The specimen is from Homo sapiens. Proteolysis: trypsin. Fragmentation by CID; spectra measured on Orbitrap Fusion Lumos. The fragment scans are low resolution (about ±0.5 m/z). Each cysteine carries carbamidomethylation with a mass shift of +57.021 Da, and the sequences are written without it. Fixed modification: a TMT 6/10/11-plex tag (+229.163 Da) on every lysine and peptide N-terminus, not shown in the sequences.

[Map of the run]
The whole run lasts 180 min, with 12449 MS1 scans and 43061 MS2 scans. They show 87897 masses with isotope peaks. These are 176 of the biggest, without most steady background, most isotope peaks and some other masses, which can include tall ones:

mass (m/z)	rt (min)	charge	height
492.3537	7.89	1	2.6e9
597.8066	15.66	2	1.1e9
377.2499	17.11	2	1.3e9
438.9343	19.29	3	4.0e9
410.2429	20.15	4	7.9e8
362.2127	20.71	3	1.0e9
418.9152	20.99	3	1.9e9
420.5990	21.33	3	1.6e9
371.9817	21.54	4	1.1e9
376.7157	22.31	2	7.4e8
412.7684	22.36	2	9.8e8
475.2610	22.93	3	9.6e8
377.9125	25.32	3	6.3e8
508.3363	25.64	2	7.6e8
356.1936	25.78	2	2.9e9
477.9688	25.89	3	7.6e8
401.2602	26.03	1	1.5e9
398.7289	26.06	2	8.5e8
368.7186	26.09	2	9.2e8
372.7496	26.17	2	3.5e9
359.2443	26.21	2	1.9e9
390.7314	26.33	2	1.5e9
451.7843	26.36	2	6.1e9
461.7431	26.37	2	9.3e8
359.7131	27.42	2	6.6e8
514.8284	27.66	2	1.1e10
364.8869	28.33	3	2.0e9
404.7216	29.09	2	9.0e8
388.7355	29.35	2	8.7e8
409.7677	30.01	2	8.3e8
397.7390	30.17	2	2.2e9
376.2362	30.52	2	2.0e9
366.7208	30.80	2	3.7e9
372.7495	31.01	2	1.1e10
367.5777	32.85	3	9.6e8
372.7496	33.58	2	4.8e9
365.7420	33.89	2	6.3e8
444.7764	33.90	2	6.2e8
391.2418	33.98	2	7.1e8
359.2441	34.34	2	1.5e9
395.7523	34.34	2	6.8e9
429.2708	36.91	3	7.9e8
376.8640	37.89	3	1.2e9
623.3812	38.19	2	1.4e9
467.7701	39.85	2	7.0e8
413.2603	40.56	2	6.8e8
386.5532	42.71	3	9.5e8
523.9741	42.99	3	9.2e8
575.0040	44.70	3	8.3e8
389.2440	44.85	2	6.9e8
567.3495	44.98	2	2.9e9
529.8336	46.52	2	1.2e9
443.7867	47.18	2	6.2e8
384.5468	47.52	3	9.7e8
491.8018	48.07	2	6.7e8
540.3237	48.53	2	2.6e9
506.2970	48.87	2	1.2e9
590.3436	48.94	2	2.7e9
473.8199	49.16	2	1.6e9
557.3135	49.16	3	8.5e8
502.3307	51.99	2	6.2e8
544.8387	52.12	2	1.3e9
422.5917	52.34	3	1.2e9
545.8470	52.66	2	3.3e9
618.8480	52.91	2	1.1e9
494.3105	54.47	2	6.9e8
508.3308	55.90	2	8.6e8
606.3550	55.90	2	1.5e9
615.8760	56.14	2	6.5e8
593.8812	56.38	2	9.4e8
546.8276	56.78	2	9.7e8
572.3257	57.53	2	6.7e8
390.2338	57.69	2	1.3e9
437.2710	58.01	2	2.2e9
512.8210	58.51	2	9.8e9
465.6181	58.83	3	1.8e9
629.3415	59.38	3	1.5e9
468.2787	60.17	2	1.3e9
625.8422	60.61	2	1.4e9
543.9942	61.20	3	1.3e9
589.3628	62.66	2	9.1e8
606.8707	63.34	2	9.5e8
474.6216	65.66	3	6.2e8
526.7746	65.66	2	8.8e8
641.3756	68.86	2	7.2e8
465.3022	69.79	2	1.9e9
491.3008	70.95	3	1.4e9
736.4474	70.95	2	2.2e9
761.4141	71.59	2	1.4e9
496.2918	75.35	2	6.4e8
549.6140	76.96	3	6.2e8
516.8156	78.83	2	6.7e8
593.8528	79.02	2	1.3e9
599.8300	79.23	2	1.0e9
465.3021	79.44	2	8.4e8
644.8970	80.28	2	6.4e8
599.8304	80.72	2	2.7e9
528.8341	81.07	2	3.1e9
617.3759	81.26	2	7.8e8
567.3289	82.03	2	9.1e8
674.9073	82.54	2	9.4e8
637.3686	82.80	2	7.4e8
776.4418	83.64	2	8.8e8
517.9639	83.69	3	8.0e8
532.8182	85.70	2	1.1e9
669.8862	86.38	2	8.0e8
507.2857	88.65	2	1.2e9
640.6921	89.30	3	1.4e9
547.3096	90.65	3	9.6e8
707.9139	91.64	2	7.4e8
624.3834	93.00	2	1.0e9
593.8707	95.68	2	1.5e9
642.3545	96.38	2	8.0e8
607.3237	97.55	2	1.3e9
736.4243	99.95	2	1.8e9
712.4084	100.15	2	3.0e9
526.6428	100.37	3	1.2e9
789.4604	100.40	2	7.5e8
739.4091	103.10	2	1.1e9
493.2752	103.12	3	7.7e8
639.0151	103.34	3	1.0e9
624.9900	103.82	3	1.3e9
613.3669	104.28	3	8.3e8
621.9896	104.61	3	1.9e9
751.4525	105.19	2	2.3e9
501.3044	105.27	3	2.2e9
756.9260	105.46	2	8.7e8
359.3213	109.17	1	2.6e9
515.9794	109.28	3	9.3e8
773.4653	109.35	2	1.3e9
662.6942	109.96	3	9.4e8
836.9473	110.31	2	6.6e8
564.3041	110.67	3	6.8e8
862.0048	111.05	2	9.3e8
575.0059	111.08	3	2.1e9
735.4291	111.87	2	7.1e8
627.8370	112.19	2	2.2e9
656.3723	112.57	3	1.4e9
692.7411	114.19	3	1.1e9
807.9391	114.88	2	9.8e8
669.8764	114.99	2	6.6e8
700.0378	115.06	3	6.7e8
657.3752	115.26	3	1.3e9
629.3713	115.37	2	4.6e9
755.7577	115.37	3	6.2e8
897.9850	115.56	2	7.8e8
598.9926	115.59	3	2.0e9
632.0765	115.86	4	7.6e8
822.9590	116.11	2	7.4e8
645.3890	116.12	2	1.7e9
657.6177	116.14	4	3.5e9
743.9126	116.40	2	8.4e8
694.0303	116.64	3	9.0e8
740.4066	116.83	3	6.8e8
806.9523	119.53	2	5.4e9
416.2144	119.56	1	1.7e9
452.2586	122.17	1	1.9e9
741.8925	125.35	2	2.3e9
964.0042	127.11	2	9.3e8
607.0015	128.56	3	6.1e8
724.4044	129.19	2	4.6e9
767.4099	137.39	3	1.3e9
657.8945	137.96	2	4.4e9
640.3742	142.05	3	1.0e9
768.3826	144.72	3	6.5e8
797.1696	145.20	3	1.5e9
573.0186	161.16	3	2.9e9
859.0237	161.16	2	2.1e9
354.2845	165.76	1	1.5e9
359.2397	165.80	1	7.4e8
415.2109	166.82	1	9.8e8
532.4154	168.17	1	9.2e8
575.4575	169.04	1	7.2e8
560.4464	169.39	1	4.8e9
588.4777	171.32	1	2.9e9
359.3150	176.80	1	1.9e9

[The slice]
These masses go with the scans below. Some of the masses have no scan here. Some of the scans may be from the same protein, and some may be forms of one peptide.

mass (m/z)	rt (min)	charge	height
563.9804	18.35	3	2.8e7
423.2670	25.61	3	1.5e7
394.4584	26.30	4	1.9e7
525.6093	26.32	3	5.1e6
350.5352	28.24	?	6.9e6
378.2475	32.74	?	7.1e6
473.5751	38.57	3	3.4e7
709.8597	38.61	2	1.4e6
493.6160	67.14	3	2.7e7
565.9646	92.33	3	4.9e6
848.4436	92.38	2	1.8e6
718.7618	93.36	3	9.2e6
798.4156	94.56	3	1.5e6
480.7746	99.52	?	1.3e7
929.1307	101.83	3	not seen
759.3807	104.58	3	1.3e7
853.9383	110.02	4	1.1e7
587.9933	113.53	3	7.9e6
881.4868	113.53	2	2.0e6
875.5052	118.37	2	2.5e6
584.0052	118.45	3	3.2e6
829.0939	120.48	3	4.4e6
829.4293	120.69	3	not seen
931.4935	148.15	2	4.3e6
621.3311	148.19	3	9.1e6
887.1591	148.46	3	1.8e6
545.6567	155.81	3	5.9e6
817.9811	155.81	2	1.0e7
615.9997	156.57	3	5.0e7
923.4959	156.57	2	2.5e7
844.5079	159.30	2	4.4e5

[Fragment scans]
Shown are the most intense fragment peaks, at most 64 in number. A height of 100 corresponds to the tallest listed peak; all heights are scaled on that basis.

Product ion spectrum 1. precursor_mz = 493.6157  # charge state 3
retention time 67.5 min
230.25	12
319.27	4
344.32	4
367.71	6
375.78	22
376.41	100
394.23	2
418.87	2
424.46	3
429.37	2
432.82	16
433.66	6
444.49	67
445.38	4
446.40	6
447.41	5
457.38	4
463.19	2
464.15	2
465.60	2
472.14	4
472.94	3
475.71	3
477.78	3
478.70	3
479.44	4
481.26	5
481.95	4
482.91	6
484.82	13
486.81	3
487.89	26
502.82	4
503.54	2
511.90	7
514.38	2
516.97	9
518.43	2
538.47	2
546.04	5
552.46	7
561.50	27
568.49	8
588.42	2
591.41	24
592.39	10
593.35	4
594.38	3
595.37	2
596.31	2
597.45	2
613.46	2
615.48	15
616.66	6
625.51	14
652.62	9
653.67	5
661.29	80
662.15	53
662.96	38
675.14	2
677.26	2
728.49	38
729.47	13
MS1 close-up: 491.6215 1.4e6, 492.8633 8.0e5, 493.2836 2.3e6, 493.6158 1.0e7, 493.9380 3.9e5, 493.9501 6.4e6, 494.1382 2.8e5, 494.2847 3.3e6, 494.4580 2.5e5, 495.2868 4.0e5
Candidate: NIGVDNPAAK with a sodium ion in place of a proton (+21.982 Da) (unlocalised)
Probability correct: 90%
Source protein: T-complex protein 1 subunit beta (CCT2, P78371)
What each peak is: y1 376.41 | y4 615.48 | y8^2 511.90 | y9^2 568.49 | b1 344.32 | b2 457.38 | b3 514.38 | b4 613.46 | b5^2 375.78 | b6^2 432.82 | b8^2 516.97 | precursor-H2O^3 487.89 | y4 isotope 616.66

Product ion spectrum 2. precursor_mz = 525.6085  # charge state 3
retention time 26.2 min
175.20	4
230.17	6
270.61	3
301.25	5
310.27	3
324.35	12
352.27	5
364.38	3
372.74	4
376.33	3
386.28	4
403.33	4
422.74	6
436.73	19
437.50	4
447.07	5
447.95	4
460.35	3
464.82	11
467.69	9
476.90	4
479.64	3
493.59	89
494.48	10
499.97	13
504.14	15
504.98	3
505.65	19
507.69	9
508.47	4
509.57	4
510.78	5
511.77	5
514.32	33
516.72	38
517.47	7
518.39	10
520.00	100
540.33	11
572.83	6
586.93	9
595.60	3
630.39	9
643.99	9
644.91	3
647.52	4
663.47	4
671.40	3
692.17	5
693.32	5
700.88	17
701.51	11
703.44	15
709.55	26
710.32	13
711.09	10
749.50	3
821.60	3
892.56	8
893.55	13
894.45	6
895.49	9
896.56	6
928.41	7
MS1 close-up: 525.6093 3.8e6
Candidate: RFNPQYHNNR
Probability correct: 99%
Source protein: SPATS2-like protein (SPATS2L, Q9NUQ6)
What each peak is: y1 175.20 | y3 403.33 | y4 540.33 | y5 703.44 | y5^2 352.27 | y7 928.41 | y7^2 464.82 | b1 386.28 | b3 647.52 | b3^2 324.35 | b5^2 436.73 | b6^2 518.39 | b7^2 586.93 | b8^2 643.99 | b9^2 700.88 | b9^3 467.69 | b3-NH3 630.39 | precursor-H2O^3 520.00

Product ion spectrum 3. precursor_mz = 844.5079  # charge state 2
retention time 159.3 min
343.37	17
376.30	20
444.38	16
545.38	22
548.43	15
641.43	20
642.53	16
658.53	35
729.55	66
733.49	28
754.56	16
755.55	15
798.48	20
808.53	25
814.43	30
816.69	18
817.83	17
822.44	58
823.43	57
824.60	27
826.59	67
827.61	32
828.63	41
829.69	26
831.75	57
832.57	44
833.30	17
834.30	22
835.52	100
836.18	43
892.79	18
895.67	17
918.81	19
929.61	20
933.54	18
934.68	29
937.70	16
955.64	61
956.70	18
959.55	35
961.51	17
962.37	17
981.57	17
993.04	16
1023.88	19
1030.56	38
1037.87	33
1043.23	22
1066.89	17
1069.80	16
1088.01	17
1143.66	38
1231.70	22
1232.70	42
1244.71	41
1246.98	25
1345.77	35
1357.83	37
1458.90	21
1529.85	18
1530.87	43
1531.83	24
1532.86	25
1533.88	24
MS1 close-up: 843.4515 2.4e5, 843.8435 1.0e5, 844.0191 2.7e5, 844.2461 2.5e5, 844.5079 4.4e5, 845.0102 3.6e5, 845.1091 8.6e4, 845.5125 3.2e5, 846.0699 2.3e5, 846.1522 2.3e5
Candidate: TLTLALIWQLMR
Probability correct: 99%
Source protein: Plastin-2 (LCP1, P13796)
What each peak is: y5 733.49 | y7 959.55 | y8 1030.56 | y9 1143.66 | y10 1244.71 | y11 1357.83 | b2 444.38 | b3 545.38 | b4 658.53 | b5 729.55 | b7 955.64 | b4-NH3 641.43 | b7-H2O 937.70 | precursor-H2O^2 835.52 | b7 isotope 956.70

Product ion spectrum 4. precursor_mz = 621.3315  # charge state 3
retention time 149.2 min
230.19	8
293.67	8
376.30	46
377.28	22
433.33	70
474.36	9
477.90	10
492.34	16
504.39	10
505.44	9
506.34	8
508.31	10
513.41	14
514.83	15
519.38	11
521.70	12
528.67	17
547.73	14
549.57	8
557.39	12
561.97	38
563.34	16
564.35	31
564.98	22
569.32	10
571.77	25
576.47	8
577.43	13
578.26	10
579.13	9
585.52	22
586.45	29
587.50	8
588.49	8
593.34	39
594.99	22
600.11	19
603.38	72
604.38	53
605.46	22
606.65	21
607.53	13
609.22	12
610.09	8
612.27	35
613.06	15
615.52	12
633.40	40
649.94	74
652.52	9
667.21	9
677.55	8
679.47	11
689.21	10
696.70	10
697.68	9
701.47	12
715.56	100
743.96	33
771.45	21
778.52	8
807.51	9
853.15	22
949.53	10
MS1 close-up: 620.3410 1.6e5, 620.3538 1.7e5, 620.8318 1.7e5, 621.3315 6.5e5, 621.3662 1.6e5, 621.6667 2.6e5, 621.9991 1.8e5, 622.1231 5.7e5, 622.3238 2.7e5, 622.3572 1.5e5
Candidate: M[Oxidation]VMTVFACLMGK
Probability correct: 75%
Lower-ranked matches: MVM[Oxidation]TVFACLMGK 20%
Too few site-determining ions to place the modification firmly.
Source protein: Plastin-2 (LCP1, P13796) (or a close relative)
What each peak is, taking the likeliest candidate: y1 376.30 | y2 433.33 | y3 564.35 | y4 677.55 | y7^2 528.67 | b5 807.51 | b6^2 477.90 | b7^2 513.41 | b8^2 593.34 | b9^2 649.94 | b10^2 715.56 | precursor-H2O^3 615.52

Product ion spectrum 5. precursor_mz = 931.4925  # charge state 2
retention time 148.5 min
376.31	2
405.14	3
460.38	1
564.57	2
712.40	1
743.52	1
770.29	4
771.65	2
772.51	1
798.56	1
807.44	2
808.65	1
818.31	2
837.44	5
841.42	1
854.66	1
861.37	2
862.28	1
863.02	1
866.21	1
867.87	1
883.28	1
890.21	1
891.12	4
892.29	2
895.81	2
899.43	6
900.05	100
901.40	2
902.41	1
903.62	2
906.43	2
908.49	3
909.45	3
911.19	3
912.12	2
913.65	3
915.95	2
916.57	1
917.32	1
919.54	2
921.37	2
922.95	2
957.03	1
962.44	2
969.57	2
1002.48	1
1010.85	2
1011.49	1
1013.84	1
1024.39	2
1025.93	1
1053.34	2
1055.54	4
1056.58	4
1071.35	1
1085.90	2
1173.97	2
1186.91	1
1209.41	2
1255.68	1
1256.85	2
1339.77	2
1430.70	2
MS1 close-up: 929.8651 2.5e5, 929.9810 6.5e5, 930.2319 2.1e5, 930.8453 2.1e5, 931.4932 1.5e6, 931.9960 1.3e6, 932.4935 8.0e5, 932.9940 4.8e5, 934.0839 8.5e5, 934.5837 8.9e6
Candidate: MVM[Oxidation]TVFACLMGK
Probability correct: 50%
Lower-ranked matches: M[Oxidation]VMTVFACLMGK 40%
Too few site-determining ions to place the modification firmly.
Source protein: Plastin-2 (LCP1, P13796) (or a close relative)
What each peak is, taking the likeliest candidate: y5 837.44 | y6 908.49 | y7 1055.54

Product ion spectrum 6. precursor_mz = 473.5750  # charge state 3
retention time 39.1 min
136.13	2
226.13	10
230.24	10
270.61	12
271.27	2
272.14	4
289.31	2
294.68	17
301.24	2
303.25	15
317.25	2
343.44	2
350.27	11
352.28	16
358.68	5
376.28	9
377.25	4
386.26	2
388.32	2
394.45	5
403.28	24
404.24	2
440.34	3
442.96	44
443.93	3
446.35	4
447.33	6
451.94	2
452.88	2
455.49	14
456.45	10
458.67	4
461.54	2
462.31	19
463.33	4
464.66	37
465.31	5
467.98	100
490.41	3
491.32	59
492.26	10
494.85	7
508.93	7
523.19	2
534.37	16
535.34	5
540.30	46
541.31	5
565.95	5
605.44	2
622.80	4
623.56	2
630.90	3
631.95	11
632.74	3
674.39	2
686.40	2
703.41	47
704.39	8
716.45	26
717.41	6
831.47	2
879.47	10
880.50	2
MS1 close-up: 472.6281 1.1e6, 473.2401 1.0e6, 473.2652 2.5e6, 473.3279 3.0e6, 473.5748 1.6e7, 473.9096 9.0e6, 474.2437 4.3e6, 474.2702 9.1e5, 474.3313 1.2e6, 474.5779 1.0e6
Compared with scan 2, the neutral mass is about 156.10 Da lighter. Recurring here: that scan's y3, y4, y5, y5^2 and y7^2. Shifted by that mass, divided by the ion's charge: scan 2's b3 to 491.32 (b2 here), b6^2 to 440.34 (b5^2 here), b7^2 to 508.93 (b6^2 here), b8^2 to 565.95 (b7^2 here), b9^2 to 622.80 (b8^2 here).
Candidate: FNPQYHNNR
Probability correct: 99%
Source protein: SPATS2-like protein (SPATS2L, Q9NUQ6)
What each peak is: y2 289.31 | y3 403.28 | y4 540.30 | y4^2 270.61 | y5 703.41 | y5^2 352.28 | y6 831.47 | y7^2 464.66 | b2 491.32 | b3^2 294.68 | b4 716.45 | b5 879.47 | b5^2 440.34 | b6^2 508.93 | b7^2 565.95 | b8^2 622.80 | y2-NH3 272.14 | y3-NH3 386.26 | precursor-H2O^3 467.98 | imm. Y 136.13 | y3 isotope 404.24 | b2 isotope 492.26 | y4 isotope 541.31 | y5 isotope 704.39 | b4 isotope 717.41 | b5 isotope 880.50

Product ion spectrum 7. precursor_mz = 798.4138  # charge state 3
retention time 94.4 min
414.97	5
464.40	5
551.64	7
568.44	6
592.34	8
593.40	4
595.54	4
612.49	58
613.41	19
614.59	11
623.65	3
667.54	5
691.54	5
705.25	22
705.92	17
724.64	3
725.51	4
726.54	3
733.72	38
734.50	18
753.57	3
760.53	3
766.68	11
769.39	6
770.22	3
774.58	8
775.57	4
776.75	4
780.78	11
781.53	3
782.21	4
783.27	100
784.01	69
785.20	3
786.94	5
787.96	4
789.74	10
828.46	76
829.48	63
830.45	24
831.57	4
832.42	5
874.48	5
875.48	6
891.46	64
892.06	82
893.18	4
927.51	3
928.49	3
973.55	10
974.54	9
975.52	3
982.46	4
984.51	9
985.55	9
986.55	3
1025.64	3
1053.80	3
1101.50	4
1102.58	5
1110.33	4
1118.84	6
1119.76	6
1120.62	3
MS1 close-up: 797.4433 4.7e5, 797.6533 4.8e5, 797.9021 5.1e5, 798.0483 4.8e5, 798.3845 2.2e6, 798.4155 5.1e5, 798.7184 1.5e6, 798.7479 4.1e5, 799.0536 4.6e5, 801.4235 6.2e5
Candidate: none found

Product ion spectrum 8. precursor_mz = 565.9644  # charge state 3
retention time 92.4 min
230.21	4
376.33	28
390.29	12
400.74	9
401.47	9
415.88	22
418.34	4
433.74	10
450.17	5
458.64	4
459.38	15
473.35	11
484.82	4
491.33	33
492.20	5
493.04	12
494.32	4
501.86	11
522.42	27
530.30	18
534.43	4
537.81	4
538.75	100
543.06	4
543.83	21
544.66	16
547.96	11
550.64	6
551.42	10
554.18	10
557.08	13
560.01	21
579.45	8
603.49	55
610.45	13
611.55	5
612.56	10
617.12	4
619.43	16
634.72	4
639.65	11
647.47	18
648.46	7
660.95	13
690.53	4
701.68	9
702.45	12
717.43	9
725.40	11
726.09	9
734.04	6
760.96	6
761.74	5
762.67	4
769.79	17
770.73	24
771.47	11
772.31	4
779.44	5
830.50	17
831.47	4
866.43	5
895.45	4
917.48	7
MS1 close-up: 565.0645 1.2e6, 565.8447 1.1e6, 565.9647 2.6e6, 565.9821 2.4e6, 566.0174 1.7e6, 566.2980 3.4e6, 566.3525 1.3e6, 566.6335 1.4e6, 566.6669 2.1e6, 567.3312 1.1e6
Candidate: DIQMISCGADK
Probability correct: 99%
Source protein: WD repeat-containing protein 62 (WDR62, O43379)
What each peak is: y1 376.33 | y2 491.33 | y4 619.43 | y5 779.44 | y5^2 390.29 | y6 866.43 | y6^2 433.74 | b4 717.43 | b5 830.50 | b5^2 415.88 | b6 917.48 | b6^2 459.38 | b9^2 603.49 | b10^2 660.95 | y2-H2O 473.35 | precursor-H2O^3 560.01 | y2 isotope 492.20 | b5 isotope 831.47

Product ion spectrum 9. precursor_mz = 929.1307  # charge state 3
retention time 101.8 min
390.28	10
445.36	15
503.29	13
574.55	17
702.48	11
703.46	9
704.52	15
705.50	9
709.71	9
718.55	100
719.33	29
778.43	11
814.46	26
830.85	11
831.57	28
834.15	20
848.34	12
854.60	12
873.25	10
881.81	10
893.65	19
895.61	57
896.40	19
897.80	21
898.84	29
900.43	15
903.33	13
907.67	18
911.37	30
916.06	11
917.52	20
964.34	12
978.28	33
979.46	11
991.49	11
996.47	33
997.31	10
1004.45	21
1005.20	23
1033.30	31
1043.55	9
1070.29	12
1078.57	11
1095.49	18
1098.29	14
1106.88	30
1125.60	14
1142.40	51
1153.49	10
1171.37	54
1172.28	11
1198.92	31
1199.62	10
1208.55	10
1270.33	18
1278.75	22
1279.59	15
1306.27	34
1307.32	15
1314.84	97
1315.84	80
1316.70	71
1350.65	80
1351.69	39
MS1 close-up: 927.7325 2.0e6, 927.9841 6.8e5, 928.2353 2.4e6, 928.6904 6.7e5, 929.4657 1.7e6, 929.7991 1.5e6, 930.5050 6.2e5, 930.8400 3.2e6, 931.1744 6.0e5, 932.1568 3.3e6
Candidate: CLAQECSKPQEAFGFEQAAR
Probability correct: 99%
Source protein: Lysine-specific demethylase 5B (KDM5B, Q9UGL1)
What each peak is: y4 445.36 | y7 778.43 | y9 996.47 | y10 1125.60 | y12 1350.65 | y13^2 854.60 | y15^2 978.28 | y18^2 1142.40 | y19^2 1198.92 | b1 390.28 | b2 503.29 | b4 702.48 | b6 991.49 | b7 1078.57 | b8^2 718.55 | b10^2 830.85 | b11^2 895.61 | b13^2 1004.45 | b14^2 1033.30 | b16^2 1171.37 | b19^2 1306.27 | b5-NH3 814.46 | y17^2 or b15^2 1106.88 | y9 isotope 997.31 | y12 isotope 1351.69

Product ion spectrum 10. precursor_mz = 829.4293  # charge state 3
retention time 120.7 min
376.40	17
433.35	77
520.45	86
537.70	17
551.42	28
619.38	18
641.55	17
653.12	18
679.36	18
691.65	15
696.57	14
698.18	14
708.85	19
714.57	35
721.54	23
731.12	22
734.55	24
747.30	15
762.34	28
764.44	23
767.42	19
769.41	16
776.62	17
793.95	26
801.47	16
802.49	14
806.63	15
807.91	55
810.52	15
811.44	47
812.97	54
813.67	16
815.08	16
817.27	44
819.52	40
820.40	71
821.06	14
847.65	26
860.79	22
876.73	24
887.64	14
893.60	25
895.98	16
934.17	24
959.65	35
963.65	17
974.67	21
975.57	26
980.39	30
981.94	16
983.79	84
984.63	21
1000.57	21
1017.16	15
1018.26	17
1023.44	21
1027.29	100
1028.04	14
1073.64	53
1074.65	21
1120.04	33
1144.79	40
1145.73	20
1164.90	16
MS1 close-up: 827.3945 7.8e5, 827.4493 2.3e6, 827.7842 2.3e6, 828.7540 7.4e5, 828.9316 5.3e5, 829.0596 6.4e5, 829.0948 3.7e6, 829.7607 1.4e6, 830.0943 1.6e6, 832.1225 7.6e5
Candidate: IEYEPLVACSSCLDVSGK via the M+1 peak
Probability correct: 99%
Source protein: Nibrin (NBN, O60934)
What each peak is: y1 376.40 | y2 433.35 | y3 520.45 | y4 619.38 | y5 734.55 | y6 847.65 | y13^2 812.97 | b4 764.44 | b6 974.67 | b7 1073.64 | b8 1144.79 | b9^2 653.12 | b10^2 696.57 | b13^2 876.73 | b14^2 934.17 | b15^2 983.79 | b16^2 1027.29 | b11-H2O^2 731.12 | b16-H2O^2 1018.26 | b7 isotope 1074.65 | b8 isotope 1145.73

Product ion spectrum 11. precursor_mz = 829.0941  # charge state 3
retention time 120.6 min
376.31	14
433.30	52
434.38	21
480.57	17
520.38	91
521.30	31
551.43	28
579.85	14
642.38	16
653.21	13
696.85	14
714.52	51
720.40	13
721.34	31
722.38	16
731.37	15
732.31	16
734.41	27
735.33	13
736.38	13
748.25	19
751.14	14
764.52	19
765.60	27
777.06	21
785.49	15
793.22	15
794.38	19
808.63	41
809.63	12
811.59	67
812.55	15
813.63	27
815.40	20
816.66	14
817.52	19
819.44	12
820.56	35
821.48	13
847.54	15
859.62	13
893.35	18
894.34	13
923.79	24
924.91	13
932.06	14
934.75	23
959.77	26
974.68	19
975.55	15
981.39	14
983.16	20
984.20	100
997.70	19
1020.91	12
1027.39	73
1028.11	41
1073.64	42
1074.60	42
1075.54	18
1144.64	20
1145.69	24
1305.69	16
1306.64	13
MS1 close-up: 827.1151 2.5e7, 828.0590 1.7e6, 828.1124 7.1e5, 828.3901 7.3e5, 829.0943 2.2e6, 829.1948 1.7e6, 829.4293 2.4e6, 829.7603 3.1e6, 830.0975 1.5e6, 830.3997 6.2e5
Candidate: IEYEPLVACSSCLDVSGK
Probability correct: 99%
Source protein: Nibrin (NBN, O60934)
What each peak is: y1 376.31 | y2 433.30 | y3 520.38 | y5 734.41 | y6 847.54 | b4 764.52 | b7 1073.64 | b8 1144.64 | b9^2 653.21 | b16^2 1027.39 | b6 or b15-H2O^2 974.68 | y2 isotope 434.38 | y3 isotope 521.30 | y5 isotope 735.33

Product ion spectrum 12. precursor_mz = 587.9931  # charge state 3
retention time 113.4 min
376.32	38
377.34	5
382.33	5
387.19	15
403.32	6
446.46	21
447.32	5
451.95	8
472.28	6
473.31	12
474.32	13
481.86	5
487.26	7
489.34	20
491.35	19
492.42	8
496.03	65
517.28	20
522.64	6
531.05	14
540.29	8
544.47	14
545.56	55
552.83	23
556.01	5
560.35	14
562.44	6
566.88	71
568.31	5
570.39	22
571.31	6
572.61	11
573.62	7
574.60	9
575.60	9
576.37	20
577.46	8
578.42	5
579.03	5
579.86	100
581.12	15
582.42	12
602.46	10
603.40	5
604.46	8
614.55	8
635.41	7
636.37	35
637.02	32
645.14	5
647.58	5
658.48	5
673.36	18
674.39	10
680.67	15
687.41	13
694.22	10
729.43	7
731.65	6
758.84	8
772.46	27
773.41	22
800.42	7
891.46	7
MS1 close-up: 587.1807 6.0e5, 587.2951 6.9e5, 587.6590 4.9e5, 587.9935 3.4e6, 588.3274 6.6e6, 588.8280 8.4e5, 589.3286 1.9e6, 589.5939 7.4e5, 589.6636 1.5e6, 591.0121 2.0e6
Candidate: ELYQQVVAQADLR
Probability correct: 90%
Source protein: Spectrin beta chain, erythrocytic (SPTB, P11277)
What each peak is: y3 403.32 | y4 474.32 | y5 602.46 | y6 673.36 | y7 772.46 | y7^2 387.19 | b2 472.28 | b3 635.41 | b5 891.46 | b6^2 496.03 | b7^2 545.56 | b8^2 581.12 | b10^2 680.67 | y5 isotope 603.40 | y6 isotope 674.39

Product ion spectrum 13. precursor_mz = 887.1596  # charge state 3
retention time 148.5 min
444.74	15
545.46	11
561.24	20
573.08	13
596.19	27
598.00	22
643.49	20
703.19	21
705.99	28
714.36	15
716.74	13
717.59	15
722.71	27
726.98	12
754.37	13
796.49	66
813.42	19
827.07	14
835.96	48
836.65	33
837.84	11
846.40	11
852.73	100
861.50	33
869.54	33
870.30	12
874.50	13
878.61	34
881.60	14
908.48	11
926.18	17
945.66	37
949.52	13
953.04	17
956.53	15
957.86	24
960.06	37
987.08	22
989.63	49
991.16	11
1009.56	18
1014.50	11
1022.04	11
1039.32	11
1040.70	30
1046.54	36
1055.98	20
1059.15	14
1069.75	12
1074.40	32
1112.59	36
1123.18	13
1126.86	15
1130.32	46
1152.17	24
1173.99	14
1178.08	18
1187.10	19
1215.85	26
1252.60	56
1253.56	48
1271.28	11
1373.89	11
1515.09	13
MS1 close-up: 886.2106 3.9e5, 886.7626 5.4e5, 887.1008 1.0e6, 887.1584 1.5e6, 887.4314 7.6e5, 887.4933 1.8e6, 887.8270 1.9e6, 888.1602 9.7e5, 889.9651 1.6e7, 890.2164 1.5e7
Candidate: EGESLEDLMKLSPEELLLR
Probability correct: 99%
Source protein: Plastin-2 (LCP1, P13796)
What each peak is: y5 643.49 | y7 869.54 | y8 956.53 | y9 1069.75 | y10^2 714.36 | y12^2 835.96 | y13^3 596.19 | y15^2 1014.50 | b3 545.46 | b6 874.50 | b7 989.63 | b11^2 852.73 | b16^2 1130.32 | b17^2 1187.10 | y6-H2O 754.37 | a6 846.40

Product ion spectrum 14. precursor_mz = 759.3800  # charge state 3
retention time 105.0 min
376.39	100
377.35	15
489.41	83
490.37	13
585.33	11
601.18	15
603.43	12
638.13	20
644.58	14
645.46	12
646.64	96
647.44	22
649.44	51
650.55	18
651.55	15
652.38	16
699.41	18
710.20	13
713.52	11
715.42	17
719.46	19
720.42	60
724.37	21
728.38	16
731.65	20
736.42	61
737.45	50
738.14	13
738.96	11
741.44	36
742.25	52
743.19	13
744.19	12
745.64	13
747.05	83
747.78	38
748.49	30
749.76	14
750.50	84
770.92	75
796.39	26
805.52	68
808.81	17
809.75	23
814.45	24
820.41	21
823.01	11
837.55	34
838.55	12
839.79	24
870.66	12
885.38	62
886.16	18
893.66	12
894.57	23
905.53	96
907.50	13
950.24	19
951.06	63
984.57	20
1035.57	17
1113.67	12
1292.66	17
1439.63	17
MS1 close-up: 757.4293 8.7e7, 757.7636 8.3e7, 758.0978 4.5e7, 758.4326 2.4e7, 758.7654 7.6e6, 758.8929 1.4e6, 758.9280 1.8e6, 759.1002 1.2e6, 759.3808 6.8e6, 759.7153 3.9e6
Candidate: VGSDMTSQQEFTSCLK
Probability correct: 99%
Source protein: Peroxisomal biogenesis factor 19 (PEX19, P40855)
What each peak is: y1 376.39 | y2 489.41 | y3 649.44 | y4 736.42 | y5 837.55 | y6 984.57 | y7 1113.67 | b6 820.41 | b7 907.50 | b8 1035.57 | b10 1292.66 | b10^2 646.64 | b11 1439.63 | b11^2 720.42 | b12^2 770.92 | b13^2 814.45 | b14^2 894.57 | b15^2 951.06 | b13-H2O^2 805.52 | b14-H2O^2 885.38 | b5 or y4-NH3 719.46 | y1 isotope 377.35 | y2 isotope 490.37 | y3 isotope 650.55 | y5 isotope 838.55

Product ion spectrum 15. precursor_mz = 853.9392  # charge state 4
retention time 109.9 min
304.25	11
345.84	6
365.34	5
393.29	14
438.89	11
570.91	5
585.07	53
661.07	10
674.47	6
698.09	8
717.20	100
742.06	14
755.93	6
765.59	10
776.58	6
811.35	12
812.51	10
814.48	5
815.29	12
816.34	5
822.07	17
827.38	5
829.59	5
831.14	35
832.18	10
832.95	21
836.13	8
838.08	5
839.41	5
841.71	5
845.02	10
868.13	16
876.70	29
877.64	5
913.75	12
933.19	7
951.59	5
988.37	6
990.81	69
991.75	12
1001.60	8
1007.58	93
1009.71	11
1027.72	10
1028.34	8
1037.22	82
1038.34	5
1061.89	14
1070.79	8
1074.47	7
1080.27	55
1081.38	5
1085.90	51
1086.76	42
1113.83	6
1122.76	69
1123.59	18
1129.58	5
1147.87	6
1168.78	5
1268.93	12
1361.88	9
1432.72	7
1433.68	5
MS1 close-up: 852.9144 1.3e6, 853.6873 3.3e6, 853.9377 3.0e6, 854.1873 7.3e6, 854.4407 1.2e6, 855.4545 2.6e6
Candidate: YPALHKPENQDIDWGALEGETREER via the M+1 peak
Probability correct: 98%
Source protein: Plastin-2 (LCP1, P13796)
What each peak is: y2 304.25 | y5^2 345.84 | y7^2 438.89 | y12 1432.72 | y12^2 717.20 | y14^2 831.14 | y17^2 1009.71 | y19^2 1122.76 | y20^3 868.13 | y21^3 913.75 | y24^3 1007.58 | b1 393.29 | b4 674.47 | b5 811.35 | b6 1168.78 | b6^2 585.07 | b8^2 698.09 | b12^2 933.19 | b13^2 990.81 | b13^3 661.07 | b15^3 742.06 | b16^2 1147.87 | b18^2 1268.93 | b20^2 1361.88 | b23^3 1037.22 | b24^3 1080.27 | y14-H2O^2 822.07 | a1 365.34 | y13-H2O^2 or b16^3 765.59 | b11^2 or y7 876.70 | y12 isotope 1433.68

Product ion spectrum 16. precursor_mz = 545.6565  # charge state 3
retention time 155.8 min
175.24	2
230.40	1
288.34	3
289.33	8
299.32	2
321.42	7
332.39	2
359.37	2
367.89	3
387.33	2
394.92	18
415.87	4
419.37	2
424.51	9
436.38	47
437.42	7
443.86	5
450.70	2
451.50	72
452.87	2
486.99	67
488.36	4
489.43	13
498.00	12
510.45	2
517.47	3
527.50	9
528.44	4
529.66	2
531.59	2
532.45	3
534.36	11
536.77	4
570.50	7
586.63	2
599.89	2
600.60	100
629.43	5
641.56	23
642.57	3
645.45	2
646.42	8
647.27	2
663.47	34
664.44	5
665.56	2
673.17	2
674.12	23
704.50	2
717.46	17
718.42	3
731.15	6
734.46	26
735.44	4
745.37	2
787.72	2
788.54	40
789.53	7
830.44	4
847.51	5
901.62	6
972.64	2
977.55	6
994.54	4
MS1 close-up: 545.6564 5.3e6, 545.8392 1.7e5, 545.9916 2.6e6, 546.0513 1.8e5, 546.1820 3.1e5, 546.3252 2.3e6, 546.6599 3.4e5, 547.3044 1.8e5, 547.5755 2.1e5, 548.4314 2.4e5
Candidate: LNLAFIANLFNR
Probability correct: 99%
Source protein: Plastin-2 (LCP1, P13796)
What each peak is: y1 175.24 | y2 289.33 | y3 436.38 | y5 663.47 | y6 734.46 | y6^2 367.89 | y7 847.51 | y7^2 424.51 | y8^2 498.00 | b3 570.50 | b4 641.56 | b5 788.54 | b5^2 394.92 | b6 901.62 | b6^2 451.50 | b7 972.64 | b7^2 486.99 | b9^2 600.60 | b10^2 674.12 | b11^2 731.15 | y4-NH3 532.45 | y5-NH3 646.42 | y6-NH3 717.46 | y3 isotope 437.42 | b4 isotope 642.57 | y5-NH3 isotope 647.27 | y5 isotope 664.44 | y6-NH3 isotope 718.42 | y6 isotope 735.44 | b5 isotope 789.53

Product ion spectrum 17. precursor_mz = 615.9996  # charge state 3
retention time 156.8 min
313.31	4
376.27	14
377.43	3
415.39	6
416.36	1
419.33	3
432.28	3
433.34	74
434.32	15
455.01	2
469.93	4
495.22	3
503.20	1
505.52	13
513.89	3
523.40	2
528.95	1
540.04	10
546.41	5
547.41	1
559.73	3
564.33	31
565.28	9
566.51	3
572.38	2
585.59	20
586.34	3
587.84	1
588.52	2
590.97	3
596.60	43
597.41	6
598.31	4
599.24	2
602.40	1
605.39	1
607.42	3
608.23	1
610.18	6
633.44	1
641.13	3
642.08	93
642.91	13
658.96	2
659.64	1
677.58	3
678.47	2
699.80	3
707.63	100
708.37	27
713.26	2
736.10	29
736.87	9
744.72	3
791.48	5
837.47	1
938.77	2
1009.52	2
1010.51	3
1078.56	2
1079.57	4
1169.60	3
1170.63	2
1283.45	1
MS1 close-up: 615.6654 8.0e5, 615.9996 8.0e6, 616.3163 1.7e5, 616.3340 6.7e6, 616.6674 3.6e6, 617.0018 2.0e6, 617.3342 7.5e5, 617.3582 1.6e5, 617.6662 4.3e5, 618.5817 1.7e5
Candidate: MVMTVFACLMGK
Probability correct: 99%
Source protein: Plastin-2 (LCP1, P13796) (or a close relative)
What each peak is: y1 376.27 | y2 433.34 | y3 564.33 | y4 677.58 | y5^2 419.33 | y6^2 455.01 | b5 791.48 | b6^2 469.93 | b7 1009.52 | b7^2 505.52 | b8 1169.60 | b8^2 585.59 | b9^2 642.08 | b10^2 707.63 | b11^2 736.10 | y2-H2O 415.39 | y3-H2O 546.41 | a2 432.28 | precursor-H2O^3 610.18 | y1 isotope 377.43 | y2-H2O isotope 416.36 | y2 isotope 434.32 | y3-H2O isotope 547.41 | y3 isotope 565.28 | y4 isotope 678.47 | b8 isotope 1170.63

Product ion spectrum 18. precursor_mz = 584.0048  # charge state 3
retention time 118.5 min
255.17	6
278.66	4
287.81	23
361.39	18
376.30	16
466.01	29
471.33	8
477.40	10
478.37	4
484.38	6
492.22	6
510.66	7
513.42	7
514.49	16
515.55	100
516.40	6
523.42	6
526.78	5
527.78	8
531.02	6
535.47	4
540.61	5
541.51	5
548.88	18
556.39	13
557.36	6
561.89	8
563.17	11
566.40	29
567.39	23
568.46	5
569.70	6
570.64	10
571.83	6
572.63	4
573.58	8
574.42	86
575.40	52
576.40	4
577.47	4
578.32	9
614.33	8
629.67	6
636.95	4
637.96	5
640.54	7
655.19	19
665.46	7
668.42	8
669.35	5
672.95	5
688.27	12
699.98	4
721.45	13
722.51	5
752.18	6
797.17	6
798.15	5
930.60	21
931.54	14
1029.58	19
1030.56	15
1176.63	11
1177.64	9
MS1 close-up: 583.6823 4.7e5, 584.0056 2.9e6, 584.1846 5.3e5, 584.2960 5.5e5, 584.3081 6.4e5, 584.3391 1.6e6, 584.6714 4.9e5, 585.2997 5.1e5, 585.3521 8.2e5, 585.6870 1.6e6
Candidate: ELDTIEVFPTK
Probability correct: 99%
Source protein: Alpha/beta hydrolase domain-containing protein 17A (ABHD17A, Q96GS6)
What each peak is: y1 376.30 | y2 477.40 | y3 574.42 | y3^2 287.81 | y4 721.45 | y4^2 361.39 | b6 930.60 | b6^2 466.01 | b7 1029.58 | b7^2 515.55 | b8 1176.63 | y3-H2O 556.39 | y8-H2O^2 573.58 | b4 or b10^2 688.27 | precursor-H2O^3 578.32 | y2 isotope 478.37 | y4 isotope 722.51 | b6 isotope 931.54 | b7 isotope 1030.56 | b8 isotope 1177.64

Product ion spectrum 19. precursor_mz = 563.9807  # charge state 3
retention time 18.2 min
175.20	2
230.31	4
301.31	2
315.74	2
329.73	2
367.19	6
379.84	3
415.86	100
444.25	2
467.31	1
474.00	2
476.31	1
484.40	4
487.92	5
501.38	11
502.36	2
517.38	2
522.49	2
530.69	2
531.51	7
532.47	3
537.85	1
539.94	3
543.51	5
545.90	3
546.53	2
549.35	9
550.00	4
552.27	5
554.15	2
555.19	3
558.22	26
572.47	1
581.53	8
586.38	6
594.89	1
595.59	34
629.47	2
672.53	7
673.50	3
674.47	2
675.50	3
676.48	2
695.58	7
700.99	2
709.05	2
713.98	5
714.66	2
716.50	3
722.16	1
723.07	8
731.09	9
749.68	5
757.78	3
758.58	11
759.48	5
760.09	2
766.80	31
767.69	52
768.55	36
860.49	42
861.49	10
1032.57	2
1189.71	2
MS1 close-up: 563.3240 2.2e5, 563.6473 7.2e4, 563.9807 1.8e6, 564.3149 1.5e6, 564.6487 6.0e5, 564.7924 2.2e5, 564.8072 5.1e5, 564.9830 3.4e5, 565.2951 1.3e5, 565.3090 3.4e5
Candidate: AKGN[Deamidated]GSSQPGTAR
Probability correct: 98%
Source protein: Ras-related protein Rab-21 (RAB21, Q9UL25)
What each peak is: y5 501.38 | y7 716.50 | y9 860.49 | y11 1032.57 | y12^2 695.58 | b2^2 329.73 | b4^2 415.86 | b5^2 444.25 | b6^2 487.92 | b7^2 531.51 | b8 1189.71 | b8^2 595.59 | b10^2 672.53 | b11^2 723.07 | b12^2 758.58 | b8-H2O^2 586.38 | b11-H2O^2 713.98 | precursor-H2O^3 558.22 | y5 isotope 502.36 | y9 isotope 861.49

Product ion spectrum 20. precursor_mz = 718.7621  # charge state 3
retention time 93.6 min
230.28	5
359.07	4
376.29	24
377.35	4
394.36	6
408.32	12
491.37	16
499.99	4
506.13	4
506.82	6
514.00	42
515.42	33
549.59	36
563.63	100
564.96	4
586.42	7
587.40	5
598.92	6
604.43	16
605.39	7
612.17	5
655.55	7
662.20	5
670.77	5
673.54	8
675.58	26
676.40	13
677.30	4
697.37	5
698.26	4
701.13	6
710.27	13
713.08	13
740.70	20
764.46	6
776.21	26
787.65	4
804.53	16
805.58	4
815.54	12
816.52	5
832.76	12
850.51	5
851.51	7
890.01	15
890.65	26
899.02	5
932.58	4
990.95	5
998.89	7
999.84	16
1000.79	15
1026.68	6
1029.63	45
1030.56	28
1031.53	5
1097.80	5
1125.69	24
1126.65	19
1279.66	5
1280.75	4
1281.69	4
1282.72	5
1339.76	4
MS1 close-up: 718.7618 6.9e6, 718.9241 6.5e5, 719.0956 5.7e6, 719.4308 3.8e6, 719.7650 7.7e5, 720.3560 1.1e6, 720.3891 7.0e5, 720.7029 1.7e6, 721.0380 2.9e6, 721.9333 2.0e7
Candidate: EKVPNVPQEALDK
Probability correct: 99%
Source protein: von Willebrand factor A domain-containing protein 8 (VWA8, A3KMH1)
What each peak is: y1 376.29 | y2 491.37 | y3 604.43 | y4 675.58 | y5 804.53 | y6 932.58 | y7 1029.63 | y7^2 515.42 | y8^2 564.96 | y10 1339.76 | b3 815.54 | b3^2 408.32 | b5 1026.68 | b5^2 514.00 | b6 1125.69 | b6^2 563.63 | b7^2 612.17 | b9^2 740.70 | b10^2 776.21 | b11^2 832.76 | b12^2 890.01 | y3-H2O 586.42 | a3 787.65 | precursor-H2O^3 713.08 | y1 isotope 377.35 | y3 isotope 605.39 | y4 isotope 676.40 | y5 isotope 805.58 | b3 isotope 816.52 | y7 isotope 1030.56 | b6 isotope 1126.65

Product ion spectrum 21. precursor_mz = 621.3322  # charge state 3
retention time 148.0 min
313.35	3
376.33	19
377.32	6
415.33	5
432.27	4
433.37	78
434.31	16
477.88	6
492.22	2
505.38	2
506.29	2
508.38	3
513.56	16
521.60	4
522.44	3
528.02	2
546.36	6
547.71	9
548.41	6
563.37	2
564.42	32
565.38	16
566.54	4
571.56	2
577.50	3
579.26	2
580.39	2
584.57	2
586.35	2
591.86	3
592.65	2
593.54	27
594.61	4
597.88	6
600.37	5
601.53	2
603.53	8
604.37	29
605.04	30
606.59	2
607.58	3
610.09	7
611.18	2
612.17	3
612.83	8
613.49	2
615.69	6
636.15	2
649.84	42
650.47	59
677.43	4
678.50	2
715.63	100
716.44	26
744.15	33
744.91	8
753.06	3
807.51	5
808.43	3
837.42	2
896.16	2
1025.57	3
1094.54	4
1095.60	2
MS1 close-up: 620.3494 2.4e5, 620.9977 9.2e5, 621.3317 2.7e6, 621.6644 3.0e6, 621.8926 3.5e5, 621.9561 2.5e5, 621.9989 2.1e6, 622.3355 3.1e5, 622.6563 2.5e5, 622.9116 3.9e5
Against scan 17, this peptide measures about 16.00 Da heavier. Recurring here: scan 17's y1, y2, y3 and y4. Shifted by that mass, divided by the ion's charge: scan 17's b5 to 807.51, b6^2 to 477.88, b7 to 1025.57, b7^2 to 513.56, b8^2 to 593.54.
Candidate: M[Oxidation]VMTVFACLMGK
Probability correct: 90%
Lower-ranked matches: MVM[Oxidation]TVFACLMGK 10%
Too few site-determining ions to place the modification firmly.
Source protein: Plastin-2 (LCP1, P13796) (or a close relative)
What each peak is, taking the likeliest candidate: y1 376.33 | y2 433.37 | y3 564.42 | y4 677.43 | y5 837.42 | b5 807.51 | b6^2 477.88 | b7 1025.57 | b7^2 513.56 | b8^2 593.54 | b9^2 649.84 | b10^2 715.63 | b11^2 744.15 | y2-H2O 415.33 | y3-H2O 546.36 | y2 isotope 434.31 | y4 isotope 678.50 | b5 isotope 808.43

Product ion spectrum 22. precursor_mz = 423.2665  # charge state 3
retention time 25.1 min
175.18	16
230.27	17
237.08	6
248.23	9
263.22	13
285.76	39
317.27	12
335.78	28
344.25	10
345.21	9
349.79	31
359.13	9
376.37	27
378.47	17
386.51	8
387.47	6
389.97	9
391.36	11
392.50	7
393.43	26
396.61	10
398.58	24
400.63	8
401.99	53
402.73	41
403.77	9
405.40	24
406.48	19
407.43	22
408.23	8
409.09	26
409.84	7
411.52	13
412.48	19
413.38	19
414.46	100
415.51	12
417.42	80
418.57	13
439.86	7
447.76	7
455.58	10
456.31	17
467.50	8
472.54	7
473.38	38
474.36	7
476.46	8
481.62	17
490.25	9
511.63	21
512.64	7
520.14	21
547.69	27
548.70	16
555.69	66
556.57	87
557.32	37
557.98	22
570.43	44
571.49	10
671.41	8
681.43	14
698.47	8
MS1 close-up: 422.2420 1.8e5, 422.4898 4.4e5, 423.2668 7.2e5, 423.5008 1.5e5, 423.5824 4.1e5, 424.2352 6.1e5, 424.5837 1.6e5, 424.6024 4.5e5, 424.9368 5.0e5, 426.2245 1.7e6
Candidate: RSPQPPK
Probability correct: 99%
Source protein: SEC14-like protein 1 (SEC14L1, Q92503)
What each peak is: y1 376.37 | b3^2 or y3^2 285.76 | y4^2 or b4^2 349.79 | y5^2 or b5^2 398.58 | b2-NH3 or y2-NH3 456.31 | y2 or b2 473.38 | y3 or b3 570.43 | precursor-H2O^3 417.42

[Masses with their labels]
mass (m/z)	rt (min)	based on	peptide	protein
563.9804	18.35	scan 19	AKGN[Deamidated]GSSQPGTAR	RAB21
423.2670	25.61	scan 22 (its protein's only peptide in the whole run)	RSPQPPK	SEC14L1 (rests on one peptide)
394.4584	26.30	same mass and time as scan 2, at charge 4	RFNPQYHNNR	SPATS2L
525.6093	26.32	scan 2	RFNPQYHNNR	SPATS2L
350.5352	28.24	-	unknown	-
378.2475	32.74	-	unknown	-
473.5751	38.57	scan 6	FNPQYHNNR	SPATS2L
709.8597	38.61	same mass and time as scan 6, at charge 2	FNPQYHNNR	SPATS2L
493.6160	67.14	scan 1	NIGVDNPAAK + a sodium ion in place of a proton (+21.982 Da) (site open)	CCT2
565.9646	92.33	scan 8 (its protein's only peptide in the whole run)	DIQMISCGADK	WDR62 (rests on one peptide)
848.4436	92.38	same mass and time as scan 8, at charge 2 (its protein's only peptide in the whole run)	DIQMISCGADK	WDR62 (rests on one peptide)
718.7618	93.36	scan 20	EKVPNVPQEALDK	VWA8
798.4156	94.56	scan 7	unknown	-
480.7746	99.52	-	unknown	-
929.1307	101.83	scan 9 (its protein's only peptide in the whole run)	CLAQECSKPQEAFGFEQAAR	KDM5B (rests on one peptide)
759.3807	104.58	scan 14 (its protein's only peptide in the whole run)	VGSDMTSQQEFTSCLK	PEX19 (rests on one peptide)
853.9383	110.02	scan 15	YPALHKPENQDIDWGALEGETREER via the M+1 peak	LCP1
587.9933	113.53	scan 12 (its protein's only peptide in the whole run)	ELYQQVVAQADLR	SPTB (rests on one peptide)
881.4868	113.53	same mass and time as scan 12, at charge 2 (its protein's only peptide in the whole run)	ELYQQVVAQADLR	SPTB (rests on one peptide)
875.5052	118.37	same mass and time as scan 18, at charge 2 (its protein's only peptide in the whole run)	ELDTIEVFPTK	ABHD17A (rests on one peptide)
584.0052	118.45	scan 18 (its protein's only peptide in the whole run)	ELDTIEVFPTK	ABHD17A (rests on one peptide)
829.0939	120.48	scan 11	IEYEPLVACSSCLDVSGK	NBN
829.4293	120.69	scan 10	IEYEPLVACSSCLDVSGK via the M+1 peak	NBN
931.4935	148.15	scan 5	MVM[Oxidation]TVFACLMGK (site uncertain)	LCP1 (or a close relative)
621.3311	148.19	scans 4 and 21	M[Oxidation]VMTVFACLMGK (site uncertain)	LCP1 (or a close relative)
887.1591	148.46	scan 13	EGESLEDLMKLSPEELLLR	LCP1
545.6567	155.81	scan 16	LNLAFIANLFNR	LCP1
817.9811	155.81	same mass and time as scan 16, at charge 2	LNLAFIANLFNR	LCP1
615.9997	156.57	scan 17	MVMTVFACLMGK	LCP1 (or a close relative)
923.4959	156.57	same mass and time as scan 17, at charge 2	MVMTVFACLMGK	LCP1 (or a close relative)
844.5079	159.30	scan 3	TLTLALIWQLMR	LCP1

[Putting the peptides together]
- Scans 2 and 6: 2 peptides of SPATS2-like protein (SPATS2L, Q9NUQ6). These scans cover residues 436-445 of its 558 residues.
- Scans 3, 4, 5, 13, 15, 16, 17 and 21: 5 peptides of Plastin-2 (LCP1, P13796). These scans cover residues 254-272, 362-398, 489-500 and 611-622 of its 627 residues. 1 of the peptides could also come from a close relative.